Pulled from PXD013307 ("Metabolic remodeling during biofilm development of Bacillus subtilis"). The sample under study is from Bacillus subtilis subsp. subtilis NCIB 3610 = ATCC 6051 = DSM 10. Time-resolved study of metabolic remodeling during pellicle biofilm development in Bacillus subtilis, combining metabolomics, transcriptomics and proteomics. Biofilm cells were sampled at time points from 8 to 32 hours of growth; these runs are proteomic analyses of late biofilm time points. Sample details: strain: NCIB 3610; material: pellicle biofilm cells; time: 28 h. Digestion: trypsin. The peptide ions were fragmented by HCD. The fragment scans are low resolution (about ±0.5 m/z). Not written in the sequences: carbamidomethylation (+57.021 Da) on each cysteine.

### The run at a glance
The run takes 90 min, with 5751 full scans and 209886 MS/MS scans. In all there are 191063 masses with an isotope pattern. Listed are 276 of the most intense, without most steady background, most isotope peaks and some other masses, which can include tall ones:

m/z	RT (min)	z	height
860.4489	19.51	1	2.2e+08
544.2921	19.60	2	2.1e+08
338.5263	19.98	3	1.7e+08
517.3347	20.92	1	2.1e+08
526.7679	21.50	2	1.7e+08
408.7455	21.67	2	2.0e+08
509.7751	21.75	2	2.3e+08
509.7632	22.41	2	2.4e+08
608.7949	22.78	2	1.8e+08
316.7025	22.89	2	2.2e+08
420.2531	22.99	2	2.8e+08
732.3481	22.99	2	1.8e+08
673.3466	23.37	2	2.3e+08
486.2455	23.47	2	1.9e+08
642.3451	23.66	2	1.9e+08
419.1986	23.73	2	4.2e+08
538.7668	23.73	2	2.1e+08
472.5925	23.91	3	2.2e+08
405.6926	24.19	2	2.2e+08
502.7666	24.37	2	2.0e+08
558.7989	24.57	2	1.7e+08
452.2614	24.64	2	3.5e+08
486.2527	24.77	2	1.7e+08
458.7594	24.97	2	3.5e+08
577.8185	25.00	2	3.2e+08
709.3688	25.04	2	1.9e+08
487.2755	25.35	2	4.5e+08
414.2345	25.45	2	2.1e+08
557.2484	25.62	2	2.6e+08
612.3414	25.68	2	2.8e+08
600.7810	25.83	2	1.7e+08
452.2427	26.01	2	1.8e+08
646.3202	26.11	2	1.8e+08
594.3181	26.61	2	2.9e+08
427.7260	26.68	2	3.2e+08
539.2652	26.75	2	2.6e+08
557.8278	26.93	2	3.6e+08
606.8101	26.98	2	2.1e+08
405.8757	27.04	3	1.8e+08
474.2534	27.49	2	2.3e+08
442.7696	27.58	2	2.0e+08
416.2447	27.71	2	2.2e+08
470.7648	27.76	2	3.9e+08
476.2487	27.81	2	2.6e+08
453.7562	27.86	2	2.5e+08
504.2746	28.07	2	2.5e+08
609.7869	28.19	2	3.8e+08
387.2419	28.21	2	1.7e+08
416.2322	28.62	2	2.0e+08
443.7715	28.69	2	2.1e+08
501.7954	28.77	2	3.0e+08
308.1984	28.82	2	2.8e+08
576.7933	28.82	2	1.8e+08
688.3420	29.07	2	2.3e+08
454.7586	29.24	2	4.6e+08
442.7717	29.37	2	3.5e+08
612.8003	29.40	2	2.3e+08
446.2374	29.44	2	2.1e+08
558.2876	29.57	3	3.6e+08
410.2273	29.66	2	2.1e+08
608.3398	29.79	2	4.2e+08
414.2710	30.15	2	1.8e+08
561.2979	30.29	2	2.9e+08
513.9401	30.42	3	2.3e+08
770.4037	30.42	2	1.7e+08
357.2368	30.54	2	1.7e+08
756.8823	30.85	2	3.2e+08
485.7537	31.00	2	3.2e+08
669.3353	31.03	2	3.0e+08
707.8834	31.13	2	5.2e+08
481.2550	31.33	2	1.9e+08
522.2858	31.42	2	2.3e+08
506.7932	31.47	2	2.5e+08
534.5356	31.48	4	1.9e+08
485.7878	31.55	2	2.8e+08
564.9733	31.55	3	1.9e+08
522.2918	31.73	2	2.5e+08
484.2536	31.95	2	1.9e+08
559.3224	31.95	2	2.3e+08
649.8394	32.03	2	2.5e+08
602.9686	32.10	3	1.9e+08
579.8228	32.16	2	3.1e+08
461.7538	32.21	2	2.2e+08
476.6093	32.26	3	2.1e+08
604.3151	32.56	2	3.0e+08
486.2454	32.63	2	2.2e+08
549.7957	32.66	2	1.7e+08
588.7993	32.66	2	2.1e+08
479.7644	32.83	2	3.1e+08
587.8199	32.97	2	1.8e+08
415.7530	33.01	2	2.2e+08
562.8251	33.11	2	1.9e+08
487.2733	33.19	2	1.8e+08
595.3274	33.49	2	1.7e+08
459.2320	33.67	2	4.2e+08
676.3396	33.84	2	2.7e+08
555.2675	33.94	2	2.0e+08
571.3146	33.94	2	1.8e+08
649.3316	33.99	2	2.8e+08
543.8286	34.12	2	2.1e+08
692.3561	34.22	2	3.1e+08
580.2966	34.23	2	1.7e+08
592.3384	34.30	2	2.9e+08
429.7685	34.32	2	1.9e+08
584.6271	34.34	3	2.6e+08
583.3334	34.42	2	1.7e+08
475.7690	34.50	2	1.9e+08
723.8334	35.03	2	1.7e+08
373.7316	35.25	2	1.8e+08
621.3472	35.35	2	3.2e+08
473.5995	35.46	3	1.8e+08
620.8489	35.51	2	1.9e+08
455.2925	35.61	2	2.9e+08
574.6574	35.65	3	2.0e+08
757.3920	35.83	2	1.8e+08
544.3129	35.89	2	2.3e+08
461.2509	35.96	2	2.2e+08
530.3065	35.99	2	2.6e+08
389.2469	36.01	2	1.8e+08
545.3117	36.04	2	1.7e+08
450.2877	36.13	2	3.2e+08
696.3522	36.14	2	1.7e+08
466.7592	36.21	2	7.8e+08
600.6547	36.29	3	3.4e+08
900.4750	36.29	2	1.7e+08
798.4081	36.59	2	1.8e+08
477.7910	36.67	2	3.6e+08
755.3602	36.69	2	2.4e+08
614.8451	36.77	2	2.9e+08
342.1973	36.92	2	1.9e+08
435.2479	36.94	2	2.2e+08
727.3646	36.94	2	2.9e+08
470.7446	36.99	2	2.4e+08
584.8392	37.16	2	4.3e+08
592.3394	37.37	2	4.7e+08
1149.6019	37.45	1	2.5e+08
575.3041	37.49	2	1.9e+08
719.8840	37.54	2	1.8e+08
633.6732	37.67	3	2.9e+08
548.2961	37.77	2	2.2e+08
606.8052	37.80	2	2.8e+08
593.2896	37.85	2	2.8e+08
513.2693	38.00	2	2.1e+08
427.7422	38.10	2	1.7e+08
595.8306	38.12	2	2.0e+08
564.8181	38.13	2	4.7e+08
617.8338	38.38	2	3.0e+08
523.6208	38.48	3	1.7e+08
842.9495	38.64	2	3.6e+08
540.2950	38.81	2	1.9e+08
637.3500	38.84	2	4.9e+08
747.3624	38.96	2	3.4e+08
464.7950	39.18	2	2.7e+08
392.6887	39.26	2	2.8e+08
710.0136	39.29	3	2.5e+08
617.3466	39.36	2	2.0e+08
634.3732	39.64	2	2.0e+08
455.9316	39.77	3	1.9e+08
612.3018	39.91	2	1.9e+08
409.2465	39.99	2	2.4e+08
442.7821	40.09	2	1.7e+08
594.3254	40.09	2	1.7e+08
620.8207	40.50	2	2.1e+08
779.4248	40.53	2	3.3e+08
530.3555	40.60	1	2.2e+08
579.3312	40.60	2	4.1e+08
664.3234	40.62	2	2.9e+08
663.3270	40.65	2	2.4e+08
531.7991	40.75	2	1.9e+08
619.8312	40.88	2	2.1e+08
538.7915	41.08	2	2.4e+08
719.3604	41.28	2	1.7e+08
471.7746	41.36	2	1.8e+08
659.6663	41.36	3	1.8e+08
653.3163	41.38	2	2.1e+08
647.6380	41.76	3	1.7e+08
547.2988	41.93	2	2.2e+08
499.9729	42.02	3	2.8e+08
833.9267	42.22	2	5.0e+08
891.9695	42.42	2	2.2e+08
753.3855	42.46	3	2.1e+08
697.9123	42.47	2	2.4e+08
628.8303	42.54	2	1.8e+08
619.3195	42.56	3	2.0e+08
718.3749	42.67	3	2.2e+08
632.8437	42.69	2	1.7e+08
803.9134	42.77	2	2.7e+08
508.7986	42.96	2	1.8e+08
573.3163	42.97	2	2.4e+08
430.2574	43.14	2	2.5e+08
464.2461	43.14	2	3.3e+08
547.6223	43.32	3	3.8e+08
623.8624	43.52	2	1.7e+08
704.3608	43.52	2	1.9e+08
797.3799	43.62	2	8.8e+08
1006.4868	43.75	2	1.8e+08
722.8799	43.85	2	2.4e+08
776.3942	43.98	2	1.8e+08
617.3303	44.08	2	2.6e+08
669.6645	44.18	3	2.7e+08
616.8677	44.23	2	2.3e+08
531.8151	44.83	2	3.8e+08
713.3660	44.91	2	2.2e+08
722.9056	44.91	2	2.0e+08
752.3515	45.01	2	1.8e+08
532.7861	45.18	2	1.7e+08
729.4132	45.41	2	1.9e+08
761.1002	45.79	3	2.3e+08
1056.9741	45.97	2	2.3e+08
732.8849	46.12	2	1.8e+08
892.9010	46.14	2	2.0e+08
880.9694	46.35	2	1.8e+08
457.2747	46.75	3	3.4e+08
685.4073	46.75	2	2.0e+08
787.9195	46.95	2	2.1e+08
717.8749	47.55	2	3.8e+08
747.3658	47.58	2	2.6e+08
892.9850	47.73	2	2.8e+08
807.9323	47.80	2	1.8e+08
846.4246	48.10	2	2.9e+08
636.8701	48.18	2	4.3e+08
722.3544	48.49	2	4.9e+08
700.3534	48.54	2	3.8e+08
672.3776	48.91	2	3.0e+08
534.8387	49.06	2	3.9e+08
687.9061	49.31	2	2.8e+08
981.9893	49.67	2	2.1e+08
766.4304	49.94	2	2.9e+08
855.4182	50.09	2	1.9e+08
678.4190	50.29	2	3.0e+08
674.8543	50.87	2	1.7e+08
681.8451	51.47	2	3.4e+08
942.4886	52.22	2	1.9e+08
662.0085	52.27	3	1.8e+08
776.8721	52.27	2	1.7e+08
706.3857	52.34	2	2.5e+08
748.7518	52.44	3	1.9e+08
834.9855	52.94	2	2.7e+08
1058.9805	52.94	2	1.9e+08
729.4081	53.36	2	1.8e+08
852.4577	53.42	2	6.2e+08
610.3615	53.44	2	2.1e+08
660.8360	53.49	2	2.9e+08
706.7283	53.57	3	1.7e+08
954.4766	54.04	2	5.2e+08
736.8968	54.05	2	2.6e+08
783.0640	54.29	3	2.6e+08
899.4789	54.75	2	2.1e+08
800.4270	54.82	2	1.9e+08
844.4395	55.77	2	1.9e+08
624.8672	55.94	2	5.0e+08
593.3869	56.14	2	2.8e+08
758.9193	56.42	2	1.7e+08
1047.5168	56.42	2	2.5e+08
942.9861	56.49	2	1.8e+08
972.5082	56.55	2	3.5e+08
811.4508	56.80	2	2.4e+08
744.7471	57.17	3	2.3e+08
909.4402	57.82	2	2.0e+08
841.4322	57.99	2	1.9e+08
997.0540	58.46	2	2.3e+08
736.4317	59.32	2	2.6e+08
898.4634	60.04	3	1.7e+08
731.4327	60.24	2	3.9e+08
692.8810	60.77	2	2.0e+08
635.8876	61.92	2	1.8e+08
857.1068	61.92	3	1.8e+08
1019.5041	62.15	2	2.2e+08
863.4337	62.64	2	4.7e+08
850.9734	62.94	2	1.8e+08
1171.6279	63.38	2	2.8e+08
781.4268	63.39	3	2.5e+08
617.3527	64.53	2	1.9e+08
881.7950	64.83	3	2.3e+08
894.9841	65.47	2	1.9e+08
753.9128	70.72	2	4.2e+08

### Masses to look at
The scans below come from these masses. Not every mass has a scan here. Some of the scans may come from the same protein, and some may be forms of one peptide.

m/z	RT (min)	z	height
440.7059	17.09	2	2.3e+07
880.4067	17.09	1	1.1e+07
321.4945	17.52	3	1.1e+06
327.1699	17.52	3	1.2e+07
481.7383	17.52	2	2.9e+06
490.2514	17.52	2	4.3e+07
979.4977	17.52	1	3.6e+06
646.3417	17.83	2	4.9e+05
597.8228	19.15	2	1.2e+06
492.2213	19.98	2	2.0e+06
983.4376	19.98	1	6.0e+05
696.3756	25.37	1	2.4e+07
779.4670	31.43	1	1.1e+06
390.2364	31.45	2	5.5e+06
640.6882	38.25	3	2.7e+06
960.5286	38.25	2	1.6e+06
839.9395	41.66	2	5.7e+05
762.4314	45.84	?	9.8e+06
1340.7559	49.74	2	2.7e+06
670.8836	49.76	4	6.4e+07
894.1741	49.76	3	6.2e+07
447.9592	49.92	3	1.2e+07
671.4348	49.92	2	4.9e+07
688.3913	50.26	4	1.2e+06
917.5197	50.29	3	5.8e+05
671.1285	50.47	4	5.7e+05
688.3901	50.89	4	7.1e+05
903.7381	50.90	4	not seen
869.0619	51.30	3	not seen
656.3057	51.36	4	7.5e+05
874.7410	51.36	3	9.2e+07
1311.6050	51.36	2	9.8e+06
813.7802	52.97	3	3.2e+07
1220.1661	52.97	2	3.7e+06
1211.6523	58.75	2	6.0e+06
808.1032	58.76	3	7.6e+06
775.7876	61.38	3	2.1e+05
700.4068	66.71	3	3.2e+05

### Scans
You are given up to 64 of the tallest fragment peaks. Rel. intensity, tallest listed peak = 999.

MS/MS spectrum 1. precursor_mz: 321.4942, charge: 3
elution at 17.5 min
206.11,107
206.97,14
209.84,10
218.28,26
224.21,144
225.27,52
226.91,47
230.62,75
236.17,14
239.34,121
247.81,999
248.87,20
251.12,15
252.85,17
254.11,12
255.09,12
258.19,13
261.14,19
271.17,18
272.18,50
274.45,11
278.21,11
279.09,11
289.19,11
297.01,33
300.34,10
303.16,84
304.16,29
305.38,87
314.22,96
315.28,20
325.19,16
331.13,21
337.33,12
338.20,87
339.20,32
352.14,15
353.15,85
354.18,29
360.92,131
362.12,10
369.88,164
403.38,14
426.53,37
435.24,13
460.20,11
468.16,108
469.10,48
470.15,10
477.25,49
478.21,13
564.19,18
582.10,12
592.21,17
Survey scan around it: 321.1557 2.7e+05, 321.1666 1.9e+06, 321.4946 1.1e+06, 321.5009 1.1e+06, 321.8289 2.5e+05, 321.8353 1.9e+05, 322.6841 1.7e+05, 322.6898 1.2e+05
Peak annotations:
y2	331.13
y3^2	247.81
y4^2	305.38
y5^2	369.88
y2-NH3	314.22
y3-NH3	477.25
y3-NH3 iso1	478.21
Peptide matches:
1) (-17.03)-QLEDYRR (confidence 0.98)
Protein: 5-methyltetrahydropteroyltriglutamate--homocysteine methyltransferase (metE, P80877)

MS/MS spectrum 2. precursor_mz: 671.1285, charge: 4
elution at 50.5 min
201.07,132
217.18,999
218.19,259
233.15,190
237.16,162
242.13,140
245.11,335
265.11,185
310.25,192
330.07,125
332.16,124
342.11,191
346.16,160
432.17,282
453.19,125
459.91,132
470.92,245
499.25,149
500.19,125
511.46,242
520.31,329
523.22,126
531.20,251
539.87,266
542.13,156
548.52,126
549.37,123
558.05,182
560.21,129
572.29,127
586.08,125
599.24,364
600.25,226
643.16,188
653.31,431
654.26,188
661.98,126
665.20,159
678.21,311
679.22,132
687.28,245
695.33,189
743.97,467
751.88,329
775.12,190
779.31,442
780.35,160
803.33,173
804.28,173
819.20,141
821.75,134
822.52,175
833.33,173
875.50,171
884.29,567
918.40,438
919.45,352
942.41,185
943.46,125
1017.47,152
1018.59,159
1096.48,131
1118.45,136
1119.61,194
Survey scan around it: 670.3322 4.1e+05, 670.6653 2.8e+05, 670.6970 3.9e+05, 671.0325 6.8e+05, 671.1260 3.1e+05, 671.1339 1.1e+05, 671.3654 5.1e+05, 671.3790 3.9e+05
Peak annotations:
y4	432.17
y5	531.20
y6	678.21
y7	779.31
y8	942.41
y9^2	520.31
y10	1096.48
b2	242.13
b5^2	332.16
b12^2	687.28
b13^2	743.97
b15^2	821.75
y6 iso1	679.22
y7 iso1	780.35
y8 iso1	943.46
Peptide matches:
1) IKQ(+0.98)EYGVETKPVIVGPYTFVTLAK (confidence 0.85)
Protein: 5-methyltetrahydropteroyltriglutamate--homocysteine methyltransferase (metE, P80877)

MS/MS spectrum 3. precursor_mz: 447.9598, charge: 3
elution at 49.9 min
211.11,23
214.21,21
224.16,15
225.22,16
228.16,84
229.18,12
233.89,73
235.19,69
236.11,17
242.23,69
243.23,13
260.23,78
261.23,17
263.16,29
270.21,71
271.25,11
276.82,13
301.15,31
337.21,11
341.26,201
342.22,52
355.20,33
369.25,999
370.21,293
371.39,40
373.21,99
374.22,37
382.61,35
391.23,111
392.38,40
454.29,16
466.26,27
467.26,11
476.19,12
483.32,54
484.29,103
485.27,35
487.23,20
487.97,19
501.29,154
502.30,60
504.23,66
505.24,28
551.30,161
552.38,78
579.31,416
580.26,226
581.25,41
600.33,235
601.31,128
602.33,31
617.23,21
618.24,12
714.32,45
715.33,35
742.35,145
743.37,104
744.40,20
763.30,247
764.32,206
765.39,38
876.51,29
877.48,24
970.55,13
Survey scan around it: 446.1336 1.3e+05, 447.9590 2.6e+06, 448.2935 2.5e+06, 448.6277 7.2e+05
Peak annotations:
y2	260.23
y3	373.21
y4	501.29
y5	600.33
y6	763.30
y7	876.51
b2	270.21
b3	369.25
b4	466.26
b5	579.31
b6	742.35
y3-H2O	355.20
y4-H2O	483.32
y4-NH3	484.29
a3	341.26
a5	551.30
b3 iso1	370.21
b4 iso1	467.26
y4 iso1	502.30
Peptide matches:
1) RLVPLYVQLLK (confidence 0.99)
Protein: 5-methyltetrahydropteroyltriglutamate--homocysteine methyltransferase (metE, P80877)

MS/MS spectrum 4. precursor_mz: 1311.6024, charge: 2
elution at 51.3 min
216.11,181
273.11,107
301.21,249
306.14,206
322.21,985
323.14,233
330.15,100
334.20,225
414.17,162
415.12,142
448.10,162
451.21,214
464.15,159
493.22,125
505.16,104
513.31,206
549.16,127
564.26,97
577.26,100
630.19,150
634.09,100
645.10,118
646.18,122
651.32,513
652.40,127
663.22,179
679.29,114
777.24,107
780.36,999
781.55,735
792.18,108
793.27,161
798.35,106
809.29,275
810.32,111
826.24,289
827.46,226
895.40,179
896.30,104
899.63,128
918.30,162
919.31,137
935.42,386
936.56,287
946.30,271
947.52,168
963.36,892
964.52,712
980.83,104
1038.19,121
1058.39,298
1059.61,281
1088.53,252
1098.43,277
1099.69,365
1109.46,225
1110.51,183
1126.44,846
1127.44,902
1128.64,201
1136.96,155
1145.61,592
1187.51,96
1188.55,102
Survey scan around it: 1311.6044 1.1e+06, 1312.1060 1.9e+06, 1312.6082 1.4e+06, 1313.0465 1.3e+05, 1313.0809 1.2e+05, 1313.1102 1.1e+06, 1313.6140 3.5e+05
Peak annotations:
y2	322.21
y3	451.21
y4	564.26
y5	651.32
y6	780.36
y7	895.40
y8	1058.39
y9	1187.51
b2	334.20
b3	448.10
b4	549.16
b5	663.22
b6	826.24
b7	963.36
b8	1126.44
b5-NH3	646.18
b6-NH3	809.29
b7-NH3	946.30
b8-NH3	1109.46
a2	306.14
a6	798.35
a7	935.42
a8	1098.43
y5 iso1	652.40
b6-NH3 iso1	810.32
y7 iso1	896.30
b8-NH3 iso1	1110.51
Peptide matches:
1) WFNTNYHYIVPEYDESIEFR (confidence 0.99)
Protein: 5-methyltetrahydropteroyltriglutamate--homocysteine methyltransferase (metE, P80877)

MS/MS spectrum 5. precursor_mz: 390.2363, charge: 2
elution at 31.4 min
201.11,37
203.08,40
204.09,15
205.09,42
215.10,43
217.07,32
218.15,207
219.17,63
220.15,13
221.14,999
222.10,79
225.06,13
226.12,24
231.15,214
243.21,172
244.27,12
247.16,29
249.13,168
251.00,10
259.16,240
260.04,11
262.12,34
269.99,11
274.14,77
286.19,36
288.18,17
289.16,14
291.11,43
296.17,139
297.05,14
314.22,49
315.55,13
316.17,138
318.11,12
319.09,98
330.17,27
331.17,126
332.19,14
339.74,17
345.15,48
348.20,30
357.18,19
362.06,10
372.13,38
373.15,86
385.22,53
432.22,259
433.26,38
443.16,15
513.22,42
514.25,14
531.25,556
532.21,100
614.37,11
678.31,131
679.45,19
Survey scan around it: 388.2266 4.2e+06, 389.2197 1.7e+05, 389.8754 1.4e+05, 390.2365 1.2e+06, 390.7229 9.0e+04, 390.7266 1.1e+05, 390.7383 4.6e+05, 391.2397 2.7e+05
Against scan 2, this peptide measures about 1902.03 Da lighter. Recurring here: scan 2's y4, y5 and y6.
Peak annotations:
y2	218.15
y3	331.17
y4	432.22
y5	531.25
y6	678.31
b2	249.13
b3	348.20
y2-NH3	201.11
y3-NH3	314.22
y5-H2O	513.22
b2-H2O	231.15
b3-H2O	330.17
a2	221.14
y4 iso1	433.26
y5 iso1	532.21
y6 iso1	679.45
Peptide matches:
1) TFVTLAK (confidence 0.99)
Protein: 5-methyltetrahydropteroyltriglutamate--homocysteine methyltransferase (metE, P80877)

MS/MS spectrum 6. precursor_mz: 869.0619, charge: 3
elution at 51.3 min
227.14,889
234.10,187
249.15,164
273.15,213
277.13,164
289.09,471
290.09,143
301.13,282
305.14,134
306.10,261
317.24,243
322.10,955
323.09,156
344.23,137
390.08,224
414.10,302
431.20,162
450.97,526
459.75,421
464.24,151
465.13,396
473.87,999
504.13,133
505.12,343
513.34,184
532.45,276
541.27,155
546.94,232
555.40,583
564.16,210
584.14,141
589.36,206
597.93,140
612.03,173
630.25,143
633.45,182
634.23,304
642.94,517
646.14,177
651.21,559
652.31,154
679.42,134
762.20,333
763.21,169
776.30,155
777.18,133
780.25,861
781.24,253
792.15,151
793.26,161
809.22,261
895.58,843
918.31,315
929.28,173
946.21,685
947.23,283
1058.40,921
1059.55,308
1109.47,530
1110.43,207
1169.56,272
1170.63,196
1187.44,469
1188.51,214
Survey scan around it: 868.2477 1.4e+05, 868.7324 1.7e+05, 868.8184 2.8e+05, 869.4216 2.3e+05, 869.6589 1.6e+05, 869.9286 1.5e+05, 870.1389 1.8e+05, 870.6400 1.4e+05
Peak annotations:
y2	322.10
y3	450.97
y4	564.16
y5	651.21
y6	780.25
y7	895.58
y8	1058.40
y9	1187.44
y10^2	642.94
b3	431.20
b5	646.14
b6	809.22
b7	946.21
b7^2	473.87
b8	1109.47
b8^2	555.40
b9^2	612.03
y2-NH3	305.14
b6-NH3	792.15
b7-NH3	929.28
a2	306.10
a4	504.13
y5 iso1	652.31
y6 iso1	781.24
b7 iso1	947.23
y8 iso1	1059.55
b8 iso1	1110.43
y9 iso1	1188.51
Peptide matches:
1) WFN(-17.03)TNYHYIVPEYDESIEFR (confidence 0.45)
2) WFNTN(-17.03)YHYIVPEYDESIEFR (confidence 0.25)
Positional isomers that this scan does not fully resolve.
Protein: 5-methyltetrahydropteroyltriglutamate--homocysteine methyltransferase (metE, P80877), if the peptide is right

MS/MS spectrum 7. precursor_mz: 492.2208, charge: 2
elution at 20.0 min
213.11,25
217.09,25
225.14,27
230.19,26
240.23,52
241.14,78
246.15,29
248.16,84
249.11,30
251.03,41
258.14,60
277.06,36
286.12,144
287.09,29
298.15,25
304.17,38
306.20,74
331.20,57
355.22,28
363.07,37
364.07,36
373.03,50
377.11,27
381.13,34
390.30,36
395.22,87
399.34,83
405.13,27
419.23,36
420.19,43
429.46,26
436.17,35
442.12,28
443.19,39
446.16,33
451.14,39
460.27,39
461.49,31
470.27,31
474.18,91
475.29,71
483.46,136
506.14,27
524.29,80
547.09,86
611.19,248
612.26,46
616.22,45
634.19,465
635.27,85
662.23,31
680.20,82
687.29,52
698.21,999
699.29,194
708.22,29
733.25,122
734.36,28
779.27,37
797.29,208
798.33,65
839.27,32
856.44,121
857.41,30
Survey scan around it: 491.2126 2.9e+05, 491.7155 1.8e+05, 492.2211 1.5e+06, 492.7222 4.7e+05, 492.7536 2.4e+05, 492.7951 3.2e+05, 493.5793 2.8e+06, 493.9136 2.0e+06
Peak annotations:
y2	248.16
y3	395.22
y4	524.29
y5	611.19
y6	698.21
y7	797.29
y7^2	399.34
b3	286.12
b4	373.03
b5	460.27
y2-H2O	230.19
y4-H2O	506.14
y6-H2O	680.20
y7-H2O	779.27
b4-H2O	355.22
b5-H2O	442.12
a3	258.14
precursor-H2O^2	483.46
y5 iso1	612.26
y6 iso1	699.29
y7 iso1	798.33
Peptide matches:
1) DAVSSEM(+15.99)TK (confidence 0.99)
Protein: 5-methyltetrahydropteroyltriglutamate--homocysteine methyltransferase (metE, P80877)

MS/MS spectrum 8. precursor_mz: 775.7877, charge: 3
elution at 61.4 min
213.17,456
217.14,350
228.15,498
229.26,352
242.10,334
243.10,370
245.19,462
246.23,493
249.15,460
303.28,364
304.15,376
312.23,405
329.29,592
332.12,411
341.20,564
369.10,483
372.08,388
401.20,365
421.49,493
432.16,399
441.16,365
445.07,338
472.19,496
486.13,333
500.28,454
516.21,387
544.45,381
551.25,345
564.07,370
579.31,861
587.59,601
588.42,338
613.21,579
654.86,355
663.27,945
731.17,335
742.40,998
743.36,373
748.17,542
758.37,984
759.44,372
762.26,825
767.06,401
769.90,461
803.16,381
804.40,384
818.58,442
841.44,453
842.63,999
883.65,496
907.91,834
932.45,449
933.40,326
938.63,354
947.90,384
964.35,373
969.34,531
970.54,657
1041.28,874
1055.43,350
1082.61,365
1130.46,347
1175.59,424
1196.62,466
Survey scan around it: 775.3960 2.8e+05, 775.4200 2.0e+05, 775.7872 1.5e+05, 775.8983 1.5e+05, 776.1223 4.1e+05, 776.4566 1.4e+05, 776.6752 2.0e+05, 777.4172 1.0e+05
Compared with scan 3, this peptide measures about 983.48 Da heavier. The peaks in common include that scan's b3, b5 and b6.
Peak annotations:
y2	246.23
y3	303.28
y4	432.16
y7	803.16
y8	932.45
y9	1130.46
b3	369.10
b5	579.31
b6	742.40
b7	841.44
b9	1082.61
b12^2	762.26
b13^2	818.58
a2	242.10
a3	341.20
precursor-H2O^3	769.90
b6 iso1	743.36
y8 iso1	933.40
Peptide matches:
1) RLVPLYVQLLK(+70.04)ELEEEGVK (confidence 0.90)
Protein: 5-methyltetrahydropteroyltriglutamate--homocysteine methyltransferase (metE, P80877)

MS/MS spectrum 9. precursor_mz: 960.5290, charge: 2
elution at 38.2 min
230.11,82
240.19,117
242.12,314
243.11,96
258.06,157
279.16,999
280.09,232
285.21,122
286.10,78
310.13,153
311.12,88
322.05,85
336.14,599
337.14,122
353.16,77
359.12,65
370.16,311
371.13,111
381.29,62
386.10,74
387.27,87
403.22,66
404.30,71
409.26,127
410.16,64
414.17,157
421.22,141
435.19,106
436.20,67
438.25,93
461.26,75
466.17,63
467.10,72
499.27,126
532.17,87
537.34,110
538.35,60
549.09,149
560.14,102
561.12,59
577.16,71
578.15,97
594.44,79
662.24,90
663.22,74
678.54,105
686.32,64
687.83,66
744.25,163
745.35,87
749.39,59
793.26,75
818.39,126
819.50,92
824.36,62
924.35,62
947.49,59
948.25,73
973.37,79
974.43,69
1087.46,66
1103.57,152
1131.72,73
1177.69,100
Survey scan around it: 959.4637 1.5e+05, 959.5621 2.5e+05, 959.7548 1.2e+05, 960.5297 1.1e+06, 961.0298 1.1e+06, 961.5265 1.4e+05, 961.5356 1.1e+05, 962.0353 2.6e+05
Peak annotations:
y2	279.16
y3	336.14
y4	435.19
y7	744.25
b2	242.12
b3	370.16
b4	499.27
b5	662.24
b7	818.39
b8	947.49
b3-NH3	353.16
b3 iso1	371.13
y7 iso1	745.35
Peptide matches:
1) IKQEYGVETKPVIVGPY (confidence 0.99)
Protein: 5-methyltetrahydropteroyltriglutamate--homocysteine methyltransferase (metE, P80877)

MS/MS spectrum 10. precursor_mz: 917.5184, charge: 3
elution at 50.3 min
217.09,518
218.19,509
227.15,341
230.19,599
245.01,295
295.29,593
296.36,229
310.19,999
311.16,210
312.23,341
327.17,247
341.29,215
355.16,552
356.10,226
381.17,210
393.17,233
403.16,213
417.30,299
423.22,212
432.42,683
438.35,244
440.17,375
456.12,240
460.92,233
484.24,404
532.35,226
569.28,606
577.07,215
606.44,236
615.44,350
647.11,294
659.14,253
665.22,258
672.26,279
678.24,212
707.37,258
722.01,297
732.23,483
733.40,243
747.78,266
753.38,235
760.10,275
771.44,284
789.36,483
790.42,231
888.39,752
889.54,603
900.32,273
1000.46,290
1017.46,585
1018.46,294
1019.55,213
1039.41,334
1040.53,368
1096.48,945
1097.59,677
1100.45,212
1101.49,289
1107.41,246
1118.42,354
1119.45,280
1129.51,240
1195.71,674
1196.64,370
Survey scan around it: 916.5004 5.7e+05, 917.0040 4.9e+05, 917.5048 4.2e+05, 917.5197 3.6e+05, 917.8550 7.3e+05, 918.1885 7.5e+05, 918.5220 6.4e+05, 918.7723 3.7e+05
Relative to scan 2, this peptide measures about 69.05 Da heavier. The peaks in common include that scan's y4, y6 and y10. Moved by the same mass, divided by the ion's charge: scan 2's b12^2 to 722.01.
Peak annotations:
y4	432.42
y6	678.24
y9	1039.41
y10	1096.48
y11	1195.71
y14^2	753.38
b2	312.23
b3	440.17
b4	569.28
b5	732.23
b6	789.36
b7	888.39
b8	1017.46
b9	1118.42
b11^2	672.26
b12^2	722.01
b3-NH3	423.22
b8-NH3	1000.46
b9-H2O	1100.45
b6-H2O or y21^3	771.44
b9-NH3 or b19-H2O^2	1101.49
b5 iso1	733.40
b6 iso1	790.42
b8 iso1	1018.46
y10 iso1	1097.59
b9 iso1	1119.45
y11 iso1	1196.64
Peptide matches:
1) IK(+70.04)QEYGVETKPVIVGPYTFVTLAK (confidence 0.60)
Protein: 5-methyltetrahydropteroyltriglutamate--homocysteine methyltransferase (metE, P80877), if the peptide is right

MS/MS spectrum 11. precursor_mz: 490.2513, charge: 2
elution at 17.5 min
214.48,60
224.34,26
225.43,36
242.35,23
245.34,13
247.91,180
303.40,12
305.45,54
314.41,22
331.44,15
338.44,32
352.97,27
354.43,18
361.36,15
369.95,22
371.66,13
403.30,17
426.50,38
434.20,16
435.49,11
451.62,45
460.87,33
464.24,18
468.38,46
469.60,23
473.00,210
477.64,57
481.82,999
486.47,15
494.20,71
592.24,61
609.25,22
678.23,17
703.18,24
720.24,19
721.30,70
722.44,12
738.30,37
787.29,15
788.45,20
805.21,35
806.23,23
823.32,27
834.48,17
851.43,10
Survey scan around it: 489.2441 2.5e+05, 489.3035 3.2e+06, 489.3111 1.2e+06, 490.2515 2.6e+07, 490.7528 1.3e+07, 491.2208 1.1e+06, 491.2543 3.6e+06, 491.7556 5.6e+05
Peak annotations:
y3	494.20
y4	609.25
y5	738.30
b6	805.21
y4-NH3	592.24
y5-NH3	721.30
y5-NH3 iso1	722.44
b6 iso1	806.23
Peptide matches:
1) QLEDYRR (confidence 0.99)
Protein: 5-methyltetrahydropteroyltriglutamate--homocysteine methyltransferase (metE, P80877)

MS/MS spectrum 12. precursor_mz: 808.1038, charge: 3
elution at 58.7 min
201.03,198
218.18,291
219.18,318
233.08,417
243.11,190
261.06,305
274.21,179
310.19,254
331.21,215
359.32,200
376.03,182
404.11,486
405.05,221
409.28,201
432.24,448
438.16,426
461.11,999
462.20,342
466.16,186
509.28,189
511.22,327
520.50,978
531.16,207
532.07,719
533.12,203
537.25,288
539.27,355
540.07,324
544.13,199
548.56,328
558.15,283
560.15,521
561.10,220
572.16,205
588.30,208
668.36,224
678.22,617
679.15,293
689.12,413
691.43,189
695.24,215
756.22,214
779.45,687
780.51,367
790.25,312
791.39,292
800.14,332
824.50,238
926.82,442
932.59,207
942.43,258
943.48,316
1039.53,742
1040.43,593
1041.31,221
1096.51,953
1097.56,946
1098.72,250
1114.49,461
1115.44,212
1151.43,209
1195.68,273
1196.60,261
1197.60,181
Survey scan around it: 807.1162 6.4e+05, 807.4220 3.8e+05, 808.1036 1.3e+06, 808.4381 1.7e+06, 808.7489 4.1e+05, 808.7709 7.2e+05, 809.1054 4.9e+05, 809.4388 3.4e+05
Compared with scan 5, the neutral mass is about 1642.83 Da heavier. The peaks in common include scan 5's y2, y3, y4, y5 and y6.
Peak annotations:
y2	218.18
y3	331.21
y4	432.24
y5	531.16
y6	678.22
y7	779.45
y8	942.43
y9	1039.53
y10	1096.51
y11	1195.68
b3	404.11
b4	461.11
b5	560.15
b6	689.12
b7	790.25
b10	1114.49
y2-NH3	201.03
a3	376.03
b4 iso1	462.20
b5 iso1	561.10
y6 iso1	679.15
y7 iso1	780.51
y9 iso1	1040.43
b10 iso1	1115.44
Peptide matches:
1) (-17.03)-QEYGVETKPVIVGPYTFVTLAK (confidence 0.99)
Protein: 5-methyltetrahydropteroyltriglutamate--homocysteine methyltransferase (metE, P80877)

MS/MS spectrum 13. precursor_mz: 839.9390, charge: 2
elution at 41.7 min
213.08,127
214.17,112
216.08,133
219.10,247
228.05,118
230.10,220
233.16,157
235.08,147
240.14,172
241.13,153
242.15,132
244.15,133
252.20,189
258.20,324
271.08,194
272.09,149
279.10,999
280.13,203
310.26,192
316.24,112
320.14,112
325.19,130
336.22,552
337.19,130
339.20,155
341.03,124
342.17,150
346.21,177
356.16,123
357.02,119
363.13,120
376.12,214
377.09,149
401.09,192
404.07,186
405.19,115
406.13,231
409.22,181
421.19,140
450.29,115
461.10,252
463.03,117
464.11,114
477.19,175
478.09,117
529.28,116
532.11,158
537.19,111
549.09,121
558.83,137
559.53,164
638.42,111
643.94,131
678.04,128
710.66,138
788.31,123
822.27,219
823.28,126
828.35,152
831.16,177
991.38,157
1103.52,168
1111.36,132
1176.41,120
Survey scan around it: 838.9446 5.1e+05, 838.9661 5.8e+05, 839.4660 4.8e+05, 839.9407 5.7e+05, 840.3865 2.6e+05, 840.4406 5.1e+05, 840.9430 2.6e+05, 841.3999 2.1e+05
Peak annotations:
y2	279.10
y3	336.22
b2	258.20
b3	421.19
b2-H2O	240.14
b3-NH3	404.07
b4-NH3	461.10
a2	230.10
a4	450.29
precursor-H2O^2	831.16
Peptide matches:
1) QEYGVETKPVIVGPY (confidence 0.25)
Protein: 5-methyltetrahydropteroyltriglutamate--homocysteine methyltransferase (metE, P80877), if the peptide is right

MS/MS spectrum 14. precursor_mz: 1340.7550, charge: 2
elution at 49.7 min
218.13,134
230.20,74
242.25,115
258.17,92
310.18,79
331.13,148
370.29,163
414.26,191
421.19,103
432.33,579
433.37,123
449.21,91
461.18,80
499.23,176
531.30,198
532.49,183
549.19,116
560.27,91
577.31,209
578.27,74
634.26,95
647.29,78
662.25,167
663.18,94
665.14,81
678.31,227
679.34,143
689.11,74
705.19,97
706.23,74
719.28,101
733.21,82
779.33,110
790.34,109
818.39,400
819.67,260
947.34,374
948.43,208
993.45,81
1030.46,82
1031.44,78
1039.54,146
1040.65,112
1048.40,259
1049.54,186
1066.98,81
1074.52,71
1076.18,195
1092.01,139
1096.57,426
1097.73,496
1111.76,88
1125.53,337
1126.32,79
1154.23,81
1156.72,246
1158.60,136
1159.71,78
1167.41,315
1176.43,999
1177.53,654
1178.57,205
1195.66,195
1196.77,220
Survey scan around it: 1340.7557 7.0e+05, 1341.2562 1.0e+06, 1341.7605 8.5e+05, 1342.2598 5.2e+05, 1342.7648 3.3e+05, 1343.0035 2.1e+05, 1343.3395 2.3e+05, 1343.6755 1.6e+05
Against scan 2, the neutral mass is about 0.99 Da lighter. The peaks in common include that scan's b2, y4, y5, y6, y7 and y10.
Peak annotations:
y2	218.13
y3	331.13
y4	432.33
y5	531.30
y6	678.31
y7	779.33
y9	1039.54
y10	1096.57
y11	1195.66
b2	242.25
b3	370.29
b4	499.23
b5	662.25
b6	719.28
b7	818.39
b8	947.34
b9	1048.40
b10	1176.43
b20^2	1125.53
y4-H2O	414.26
b9-H2O	1030.46
b10-H2O	1158.60
a5	634.26
a7	790.34
y4 iso1	433.37
b5 iso1	663.18
b8 iso1	948.43
y9 iso1	1040.65
b9 iso1	1049.54
b10 iso1	1177.53
Peptide matches:
1) IKQEYGVETKPVIVGPYTFVTLAK (confidence 0.99)
Protein: 5-methyltetrahydropteroyltriglutamate--homocysteine methyltransferase (metE, P80877)

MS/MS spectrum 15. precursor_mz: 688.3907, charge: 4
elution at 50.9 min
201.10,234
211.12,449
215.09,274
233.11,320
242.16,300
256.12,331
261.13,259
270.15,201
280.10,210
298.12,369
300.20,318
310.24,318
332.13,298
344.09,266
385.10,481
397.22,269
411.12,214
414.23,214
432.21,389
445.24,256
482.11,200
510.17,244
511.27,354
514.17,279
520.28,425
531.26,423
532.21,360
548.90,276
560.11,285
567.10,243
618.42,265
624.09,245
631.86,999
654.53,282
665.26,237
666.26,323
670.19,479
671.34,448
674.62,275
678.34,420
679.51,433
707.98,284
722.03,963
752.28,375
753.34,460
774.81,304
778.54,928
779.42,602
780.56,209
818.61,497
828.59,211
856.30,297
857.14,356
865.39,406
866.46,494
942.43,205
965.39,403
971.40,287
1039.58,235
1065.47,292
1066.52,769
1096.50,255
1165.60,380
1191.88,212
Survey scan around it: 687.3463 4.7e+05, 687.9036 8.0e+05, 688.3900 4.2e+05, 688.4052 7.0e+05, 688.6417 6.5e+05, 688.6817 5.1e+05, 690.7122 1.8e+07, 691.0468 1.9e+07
Peak annotations: nothing assigned
Peptide matches: not identified

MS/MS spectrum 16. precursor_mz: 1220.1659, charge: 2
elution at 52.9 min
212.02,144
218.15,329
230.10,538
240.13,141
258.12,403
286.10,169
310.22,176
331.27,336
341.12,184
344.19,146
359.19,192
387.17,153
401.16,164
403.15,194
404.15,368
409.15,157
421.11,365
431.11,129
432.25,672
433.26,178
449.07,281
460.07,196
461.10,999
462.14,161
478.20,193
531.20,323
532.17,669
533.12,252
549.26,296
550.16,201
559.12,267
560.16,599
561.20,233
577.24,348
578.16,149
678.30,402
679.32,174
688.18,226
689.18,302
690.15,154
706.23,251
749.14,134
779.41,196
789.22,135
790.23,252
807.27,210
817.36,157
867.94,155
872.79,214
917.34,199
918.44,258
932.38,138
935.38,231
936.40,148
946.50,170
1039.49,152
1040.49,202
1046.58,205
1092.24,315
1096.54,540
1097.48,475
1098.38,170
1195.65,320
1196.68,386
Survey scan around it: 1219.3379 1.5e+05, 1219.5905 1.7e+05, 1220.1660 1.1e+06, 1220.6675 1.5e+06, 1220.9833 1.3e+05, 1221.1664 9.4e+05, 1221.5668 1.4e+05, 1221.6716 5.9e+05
Relative to scan 12, the neutral mass is about 17.03 Da heavier. The peaks in common include that scan's y3, y4, y5, y6, y7, y9, y10 and y11. Moved by the same mass: that scan's b3 to 421.11, b4 to 478.20, b5 to 577.24, b6 to 706.23, b7 to 807.27.
Peak annotations:
y2	218.15
y3	331.27
y4	432.25
y5	531.20
y6	678.30
y7	779.41
y9	1039.49
y10	1096.54
y11	1195.65
b2	258.12
b3	421.11
b4	478.20
b5	577.24
b6	706.23
b7	807.27
b8	935.38
b2-H2O	240.13
b3-H2O	403.15
b3-NH3	404.15
b4-H2O	460.07
b4-NH3	461.10
b5-NH3	560.16
b6-H2O	688.18
b6-NH3	689.18
b7-H2O	789.22
b7-NH3	790.23
b8-H2O	917.34
b8-NH3	918.44
a2	230.10
a5	549.26
y4 iso1	433.26
b4-NH3 iso1	462.14
b5-NH3 iso1	561.20
b5 iso1	578.16
y6 iso1	679.32
b6-NH3 iso1	690.15
b8 iso1	936.40
y10 iso1	1097.48
Peptide matches:
1) QEYGVETKPVIVGPYTFVTLAK (confidence 0.99)
Protein: 5-methyltetrahydropteroyltriglutamate--homocysteine methyltransferase (metE, P80877)

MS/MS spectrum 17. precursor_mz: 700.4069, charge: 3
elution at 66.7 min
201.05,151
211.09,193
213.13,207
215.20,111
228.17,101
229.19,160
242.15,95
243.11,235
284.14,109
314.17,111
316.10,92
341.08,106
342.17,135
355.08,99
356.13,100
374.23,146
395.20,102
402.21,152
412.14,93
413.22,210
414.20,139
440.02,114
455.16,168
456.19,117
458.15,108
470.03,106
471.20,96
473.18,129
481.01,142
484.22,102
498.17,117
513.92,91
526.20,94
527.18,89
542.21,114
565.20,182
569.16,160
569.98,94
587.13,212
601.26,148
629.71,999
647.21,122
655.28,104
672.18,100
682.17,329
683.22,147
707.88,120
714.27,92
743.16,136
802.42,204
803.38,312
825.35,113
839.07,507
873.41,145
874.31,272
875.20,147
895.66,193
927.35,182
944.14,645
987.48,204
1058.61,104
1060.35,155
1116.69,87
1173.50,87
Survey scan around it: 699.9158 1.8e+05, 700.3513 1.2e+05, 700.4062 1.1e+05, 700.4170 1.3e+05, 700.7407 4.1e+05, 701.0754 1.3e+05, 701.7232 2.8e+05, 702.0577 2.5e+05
Peak annotations:
y7	803.38
y7^2	402.21
y9	1060.35
y10	1173.50
y12^2	707.88
y14^2	839.07
y15^2	895.66
y16^2	944.14
y16^3	629.71
b2	213.13
b16^2	927.35
y2-H2O	228.17
Peptide matches:
1) LVPLYVQLLKELEEEGVK (confidence 0.90)
Protein: 5-methyltetrahydropteroyltriglutamate--homocysteine methyltransferase (metE, P80877)

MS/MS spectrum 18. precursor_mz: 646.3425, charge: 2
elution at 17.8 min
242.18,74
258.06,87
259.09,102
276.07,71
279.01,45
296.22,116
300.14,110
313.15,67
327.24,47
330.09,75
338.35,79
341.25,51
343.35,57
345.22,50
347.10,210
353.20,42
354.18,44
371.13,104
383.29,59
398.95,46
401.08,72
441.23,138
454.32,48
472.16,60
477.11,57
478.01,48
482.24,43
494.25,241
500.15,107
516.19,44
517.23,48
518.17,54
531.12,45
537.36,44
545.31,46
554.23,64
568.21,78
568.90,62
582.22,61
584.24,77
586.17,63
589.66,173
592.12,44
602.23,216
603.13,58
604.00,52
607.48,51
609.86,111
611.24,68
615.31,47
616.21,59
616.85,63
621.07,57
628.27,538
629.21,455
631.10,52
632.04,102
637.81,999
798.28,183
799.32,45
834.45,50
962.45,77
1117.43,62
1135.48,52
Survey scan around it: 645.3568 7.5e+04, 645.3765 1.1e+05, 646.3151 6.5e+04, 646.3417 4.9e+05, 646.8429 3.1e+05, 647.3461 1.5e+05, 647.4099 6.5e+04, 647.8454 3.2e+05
Peak annotations:
y3	494.25
y8^2	589.66
b3	441.23
b4	554.23
b6	798.28
b8	1117.43
y6-NH3	834.45
y7-NH3	962.45
b2-NH3	296.22
b4-NH3	537.36
b6 iso1	799.32
Peptide matches:
1) NK(+70.04)QLEDYRR (confidence 0.90)
Protein: 5-methyltetrahydropteroyltriglutamate--homocysteine methyltransferase (metE, P80877)

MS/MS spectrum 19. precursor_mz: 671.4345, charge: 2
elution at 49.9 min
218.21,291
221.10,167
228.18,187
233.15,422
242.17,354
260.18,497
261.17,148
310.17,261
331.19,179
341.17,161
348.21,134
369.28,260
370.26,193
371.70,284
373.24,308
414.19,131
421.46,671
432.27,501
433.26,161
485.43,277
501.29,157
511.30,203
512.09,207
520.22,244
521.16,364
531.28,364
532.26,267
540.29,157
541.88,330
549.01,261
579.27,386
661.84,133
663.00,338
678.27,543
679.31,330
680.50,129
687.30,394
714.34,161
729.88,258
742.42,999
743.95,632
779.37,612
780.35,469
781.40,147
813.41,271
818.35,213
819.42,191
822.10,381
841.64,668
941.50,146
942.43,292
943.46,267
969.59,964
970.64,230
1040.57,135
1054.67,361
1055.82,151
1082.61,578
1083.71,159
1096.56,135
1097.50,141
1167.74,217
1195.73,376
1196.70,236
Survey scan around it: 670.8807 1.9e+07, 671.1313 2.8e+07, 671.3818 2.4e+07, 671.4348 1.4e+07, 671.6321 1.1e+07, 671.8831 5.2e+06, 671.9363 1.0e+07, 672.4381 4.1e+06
Same neutral mass as scan 3, at another charge and at about the same time. The peaks in common include scan 3's b3, b5, b6, y2, y3 and y4.
Peak annotations:
y2	260.18
y3	373.24
y4	501.29
b3	369.28
b5	579.27
b6	742.42
b6^2	371.70
b7	841.64
b7^2	421.46
b8	969.59
b8^2	485.43
b9	1082.61
b9^2	541.88
b10	1195.73
a3	341.17
a2 or y2-H2O	242.17
a10 or y10-H2O	1167.74
b8 iso1	970.64
b9 iso1	1083.71
b10 iso1	1196.70
Peptide matches:
1) RLVPLYVQLLK (confidence 0.99)
Protein: 5-methyltetrahydropteroyltriglutamate--homocysteine methyltransferase (metE, P80877)

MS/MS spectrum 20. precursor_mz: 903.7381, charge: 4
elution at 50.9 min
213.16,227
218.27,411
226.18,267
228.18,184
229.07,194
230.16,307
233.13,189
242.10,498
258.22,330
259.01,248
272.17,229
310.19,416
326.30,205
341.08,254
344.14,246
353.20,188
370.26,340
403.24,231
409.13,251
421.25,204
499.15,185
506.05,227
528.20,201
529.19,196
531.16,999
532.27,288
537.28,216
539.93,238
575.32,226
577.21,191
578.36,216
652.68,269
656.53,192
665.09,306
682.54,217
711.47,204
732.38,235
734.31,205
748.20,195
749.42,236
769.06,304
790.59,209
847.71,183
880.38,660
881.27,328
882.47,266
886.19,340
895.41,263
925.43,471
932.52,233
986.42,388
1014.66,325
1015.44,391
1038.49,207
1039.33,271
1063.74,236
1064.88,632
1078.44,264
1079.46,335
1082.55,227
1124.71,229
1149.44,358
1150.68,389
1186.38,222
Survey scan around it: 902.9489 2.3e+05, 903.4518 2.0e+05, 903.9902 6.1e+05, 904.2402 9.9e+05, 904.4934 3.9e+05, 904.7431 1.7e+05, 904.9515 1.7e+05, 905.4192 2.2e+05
Against scan 14, this peptide measures about 931.43 Da heavier. The peaks in common include scan 14's b2, b3, b4 and y2.
Peak annotations:
y2	218.27
y5	531.16
y8	880.38
y9	1078.44
y9^2	539.93
y10	1149.44
y10^2	575.32
y12^2	682.54
y17^2	986.42
y18^2	1014.66
b2	242.10
b3	370.26
b4	499.15
b3-NH3	353.20
y5 iso1	532.27
y8 iso1	881.27
Peptide matches:
1) IKQEYGVETKPVIVGPYTFVTLAK(+70.04)GYEPSEAK (confidence 0.90)
Protein: 5-methyltetrahydropteroyltriglutamate--homocysteine methyltransferase (metE, P80877)

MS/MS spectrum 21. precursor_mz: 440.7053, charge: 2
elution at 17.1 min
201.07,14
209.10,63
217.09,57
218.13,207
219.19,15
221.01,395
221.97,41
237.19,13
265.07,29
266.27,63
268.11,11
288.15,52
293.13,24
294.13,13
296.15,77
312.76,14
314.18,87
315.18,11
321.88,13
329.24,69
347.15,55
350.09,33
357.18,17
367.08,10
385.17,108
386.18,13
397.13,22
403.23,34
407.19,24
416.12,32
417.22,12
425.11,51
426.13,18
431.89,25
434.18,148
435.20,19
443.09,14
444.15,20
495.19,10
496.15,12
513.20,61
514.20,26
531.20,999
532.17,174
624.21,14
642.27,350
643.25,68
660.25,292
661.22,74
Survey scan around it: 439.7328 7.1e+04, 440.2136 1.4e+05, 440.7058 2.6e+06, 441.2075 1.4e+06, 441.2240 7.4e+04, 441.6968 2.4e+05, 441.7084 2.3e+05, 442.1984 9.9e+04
Peak annotations:
y2	218.13
y3	347.15
y4	434.18
y5	531.20
y6	660.25
b2	221.01
b3	350.09
y3-H2O	329.24
y4-H2O	416.12
y5-H2O	513.20
y6-H2O	642.27
y4 iso1	435.20
y5 iso1	532.17
y6 iso1	661.22
Peptide matches:
1) GYEPSEAK (confidence 0.99)
Protein: 5-methyltetrahydropteroyltriglutamate--homocysteine methyltransferase (metE, P80877)

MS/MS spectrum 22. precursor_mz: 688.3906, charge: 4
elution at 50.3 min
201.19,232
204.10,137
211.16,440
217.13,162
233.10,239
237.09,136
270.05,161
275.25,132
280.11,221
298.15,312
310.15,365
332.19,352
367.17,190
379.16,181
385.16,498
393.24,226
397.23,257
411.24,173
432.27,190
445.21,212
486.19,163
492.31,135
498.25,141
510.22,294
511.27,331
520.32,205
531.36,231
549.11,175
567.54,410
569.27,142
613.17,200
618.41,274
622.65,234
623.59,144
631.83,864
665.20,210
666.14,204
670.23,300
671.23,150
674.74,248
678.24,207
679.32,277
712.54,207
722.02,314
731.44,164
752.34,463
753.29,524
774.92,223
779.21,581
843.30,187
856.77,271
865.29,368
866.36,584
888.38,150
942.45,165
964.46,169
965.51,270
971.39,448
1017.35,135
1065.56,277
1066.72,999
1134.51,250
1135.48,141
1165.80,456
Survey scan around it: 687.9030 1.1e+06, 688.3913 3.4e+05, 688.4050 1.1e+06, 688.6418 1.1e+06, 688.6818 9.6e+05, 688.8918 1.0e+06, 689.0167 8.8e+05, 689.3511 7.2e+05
Relative to scan 14, this peptide measures about 70.04 Da heavier. Shared peaks include that scan's y4, y5 and y6. Moved by the same mass: scan 14's b4 to 569.27, b7 to 888.38, b8 to 1017.35.
Peak annotations:
y4	432.27
y5	531.36
y6	678.24
y8	942.45
y9^2	520.32
y14^2	753.29
b4	569.27
b7	888.38
b8	1017.35
b12^2	722.02
b15^2	856.77
y2-NH3	201.19
Peptide matches:
1) IK(+70.04)QEYGVETKPVIVGPYTFVTLAK (confidence 0.65)
2) IKQEYGVETK(+70.04)PVIVGPYTFVTLAK (confidence 0.15)
Positional isomers that this scan does not fully resolve.
Protein: 5-methyltetrahydropteroyltriglutamate--homocysteine methyltransferase (metE, P80877), if the peptide is right

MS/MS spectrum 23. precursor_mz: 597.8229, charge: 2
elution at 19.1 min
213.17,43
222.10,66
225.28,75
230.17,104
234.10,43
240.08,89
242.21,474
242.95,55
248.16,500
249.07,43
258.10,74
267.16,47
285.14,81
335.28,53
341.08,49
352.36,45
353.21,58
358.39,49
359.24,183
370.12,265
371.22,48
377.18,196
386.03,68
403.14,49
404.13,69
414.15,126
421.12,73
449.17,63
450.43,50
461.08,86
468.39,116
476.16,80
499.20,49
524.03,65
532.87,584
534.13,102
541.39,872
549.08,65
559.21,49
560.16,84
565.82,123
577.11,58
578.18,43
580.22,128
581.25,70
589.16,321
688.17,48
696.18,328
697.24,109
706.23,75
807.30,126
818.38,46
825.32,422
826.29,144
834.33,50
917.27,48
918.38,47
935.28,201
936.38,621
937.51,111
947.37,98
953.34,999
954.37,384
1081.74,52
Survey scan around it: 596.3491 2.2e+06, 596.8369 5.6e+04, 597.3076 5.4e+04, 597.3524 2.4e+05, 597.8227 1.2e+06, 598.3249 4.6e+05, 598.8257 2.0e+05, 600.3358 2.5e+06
Compared with scan 9, the neutral mass is about 725.41 Da lighter. Recurring here: scan 9's b2, b3, b4, b7 and b8.
Peak annotations:
y2	248.16
y3	377.18
y4	476.16
y5	532.87
y5^2	267.16
y6	696.18
y7	825.32
y8	953.34
y9^2	541.39
b2	242.21
b3	370.12
b4	499.20
b7	818.38
b8	947.37
y7-H2O	807.30
y8-H2O	935.28
y8-H2O^2	468.39
b3-NH3	353.21
b3 iso1	371.22
y6 iso1	697.24
y7 iso1	826.29
y8 iso1	954.37
Peptide matches:
1) IKQEYGVETK (confidence 0.99)
Protein: 5-methyltetrahydropteroyltriglutamate--homocysteine methyltransferase (metE, P80877)

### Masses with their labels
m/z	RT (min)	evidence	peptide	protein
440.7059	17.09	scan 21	GYEPSEAK	metE
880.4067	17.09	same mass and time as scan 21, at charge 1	GYEPSEAK	metE
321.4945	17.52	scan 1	(-17.03)-QLEDYRR	metE
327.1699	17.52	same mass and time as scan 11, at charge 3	QLEDYRR	metE
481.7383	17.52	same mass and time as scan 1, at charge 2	(-17.03)-QLEDYRR	metE
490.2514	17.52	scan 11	QLEDYRR	metE
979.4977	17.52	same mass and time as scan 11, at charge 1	QLEDYRR	metE
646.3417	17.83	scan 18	NK(+70.04)QLEDYRR	metE
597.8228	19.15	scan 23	IKQEYGVETK	metE
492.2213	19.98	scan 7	DAVSSEM(+15.99)TK	metE
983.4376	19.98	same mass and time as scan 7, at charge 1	DAVSSEM(+15.99)TK	metE
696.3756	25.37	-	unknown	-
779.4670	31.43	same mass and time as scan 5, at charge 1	TFVTLAK	metE
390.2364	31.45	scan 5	TFVTLAK	metE
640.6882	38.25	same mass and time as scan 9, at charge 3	IKQEYGVETKPVIVGPY	metE
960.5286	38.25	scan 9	IKQEYGVETKPVIVGPY	metE
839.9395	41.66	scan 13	QEYGVETKPVIVGPY (only a guess)	metE, if the peptide is right
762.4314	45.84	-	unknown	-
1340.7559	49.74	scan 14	IKQEYGVETKPVIVGPYTFVTLAK	metE
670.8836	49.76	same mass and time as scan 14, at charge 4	IKQEYGVETKPVIVGPYTFVTLAK	metE
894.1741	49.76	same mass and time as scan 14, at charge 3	IKQEYGVETKPVIVGPYTFVTLAK	metE
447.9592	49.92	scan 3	RLVPLYVQLLK	metE
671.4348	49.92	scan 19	RLVPLYVQLLK	metE
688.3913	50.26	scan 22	IK(+70.04)QEYGVETKPVIVGPYTFVTLAK (uncertain)	metE, if the peptide is right
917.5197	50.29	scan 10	IK(+70.04)QEYGVETKPVIVGPYTFVTLAK (uncertain)	metE, if the peptide is right
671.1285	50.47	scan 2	IKQ(+0.98)EYGVETKPVIVGPYTFVTLAK	metE
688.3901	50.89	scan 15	unknown	-
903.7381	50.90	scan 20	IKQEYGVETKPVIVGPYTFVTLAK(+70.04)GYEPSEAK	metE
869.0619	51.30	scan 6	WFN(-17.03)TNYHYIVPEYDESIEFR (only a guess)	metE, if the peptide is right
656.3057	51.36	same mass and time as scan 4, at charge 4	WFNTNYHYIVPEYDESIEFR	metE
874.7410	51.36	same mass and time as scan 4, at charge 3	WFNTNYHYIVPEYDESIEFR	metE
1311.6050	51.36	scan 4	WFNTNYHYIVPEYDESIEFR	metE
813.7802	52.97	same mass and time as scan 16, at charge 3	QEYGVETKPVIVGPYTFVTLAK	metE
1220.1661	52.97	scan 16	QEYGVETKPVIVGPYTFVTLAK	metE
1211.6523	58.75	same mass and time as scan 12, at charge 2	(-17.03)-QEYGVETKPVIVGPYTFVTLAK	metE
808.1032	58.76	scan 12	(-17.03)-QEYGVETKPVIVGPYTFVTLAK	metE
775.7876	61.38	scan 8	RLVPLYVQLLK(+70.04)ELEEEGVK	metE
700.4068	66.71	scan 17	LVPLYVQLLKELEEEGVK	metE

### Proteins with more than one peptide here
- Scans 1, 2, 3, 4, 5, 7, 8, 9, 11, 12, 14, 16, 17, 18, 19, 20, 21 and 23: 14 peptides of 5-methyltetrahydropteroyltriglutamate--homocysteine methyltransferase (metE, P80877). These scans cover residues 104-132, 136-176 and 181-199 of its 762 residues. Scans 6, 10, 13 and 22 may belong here too.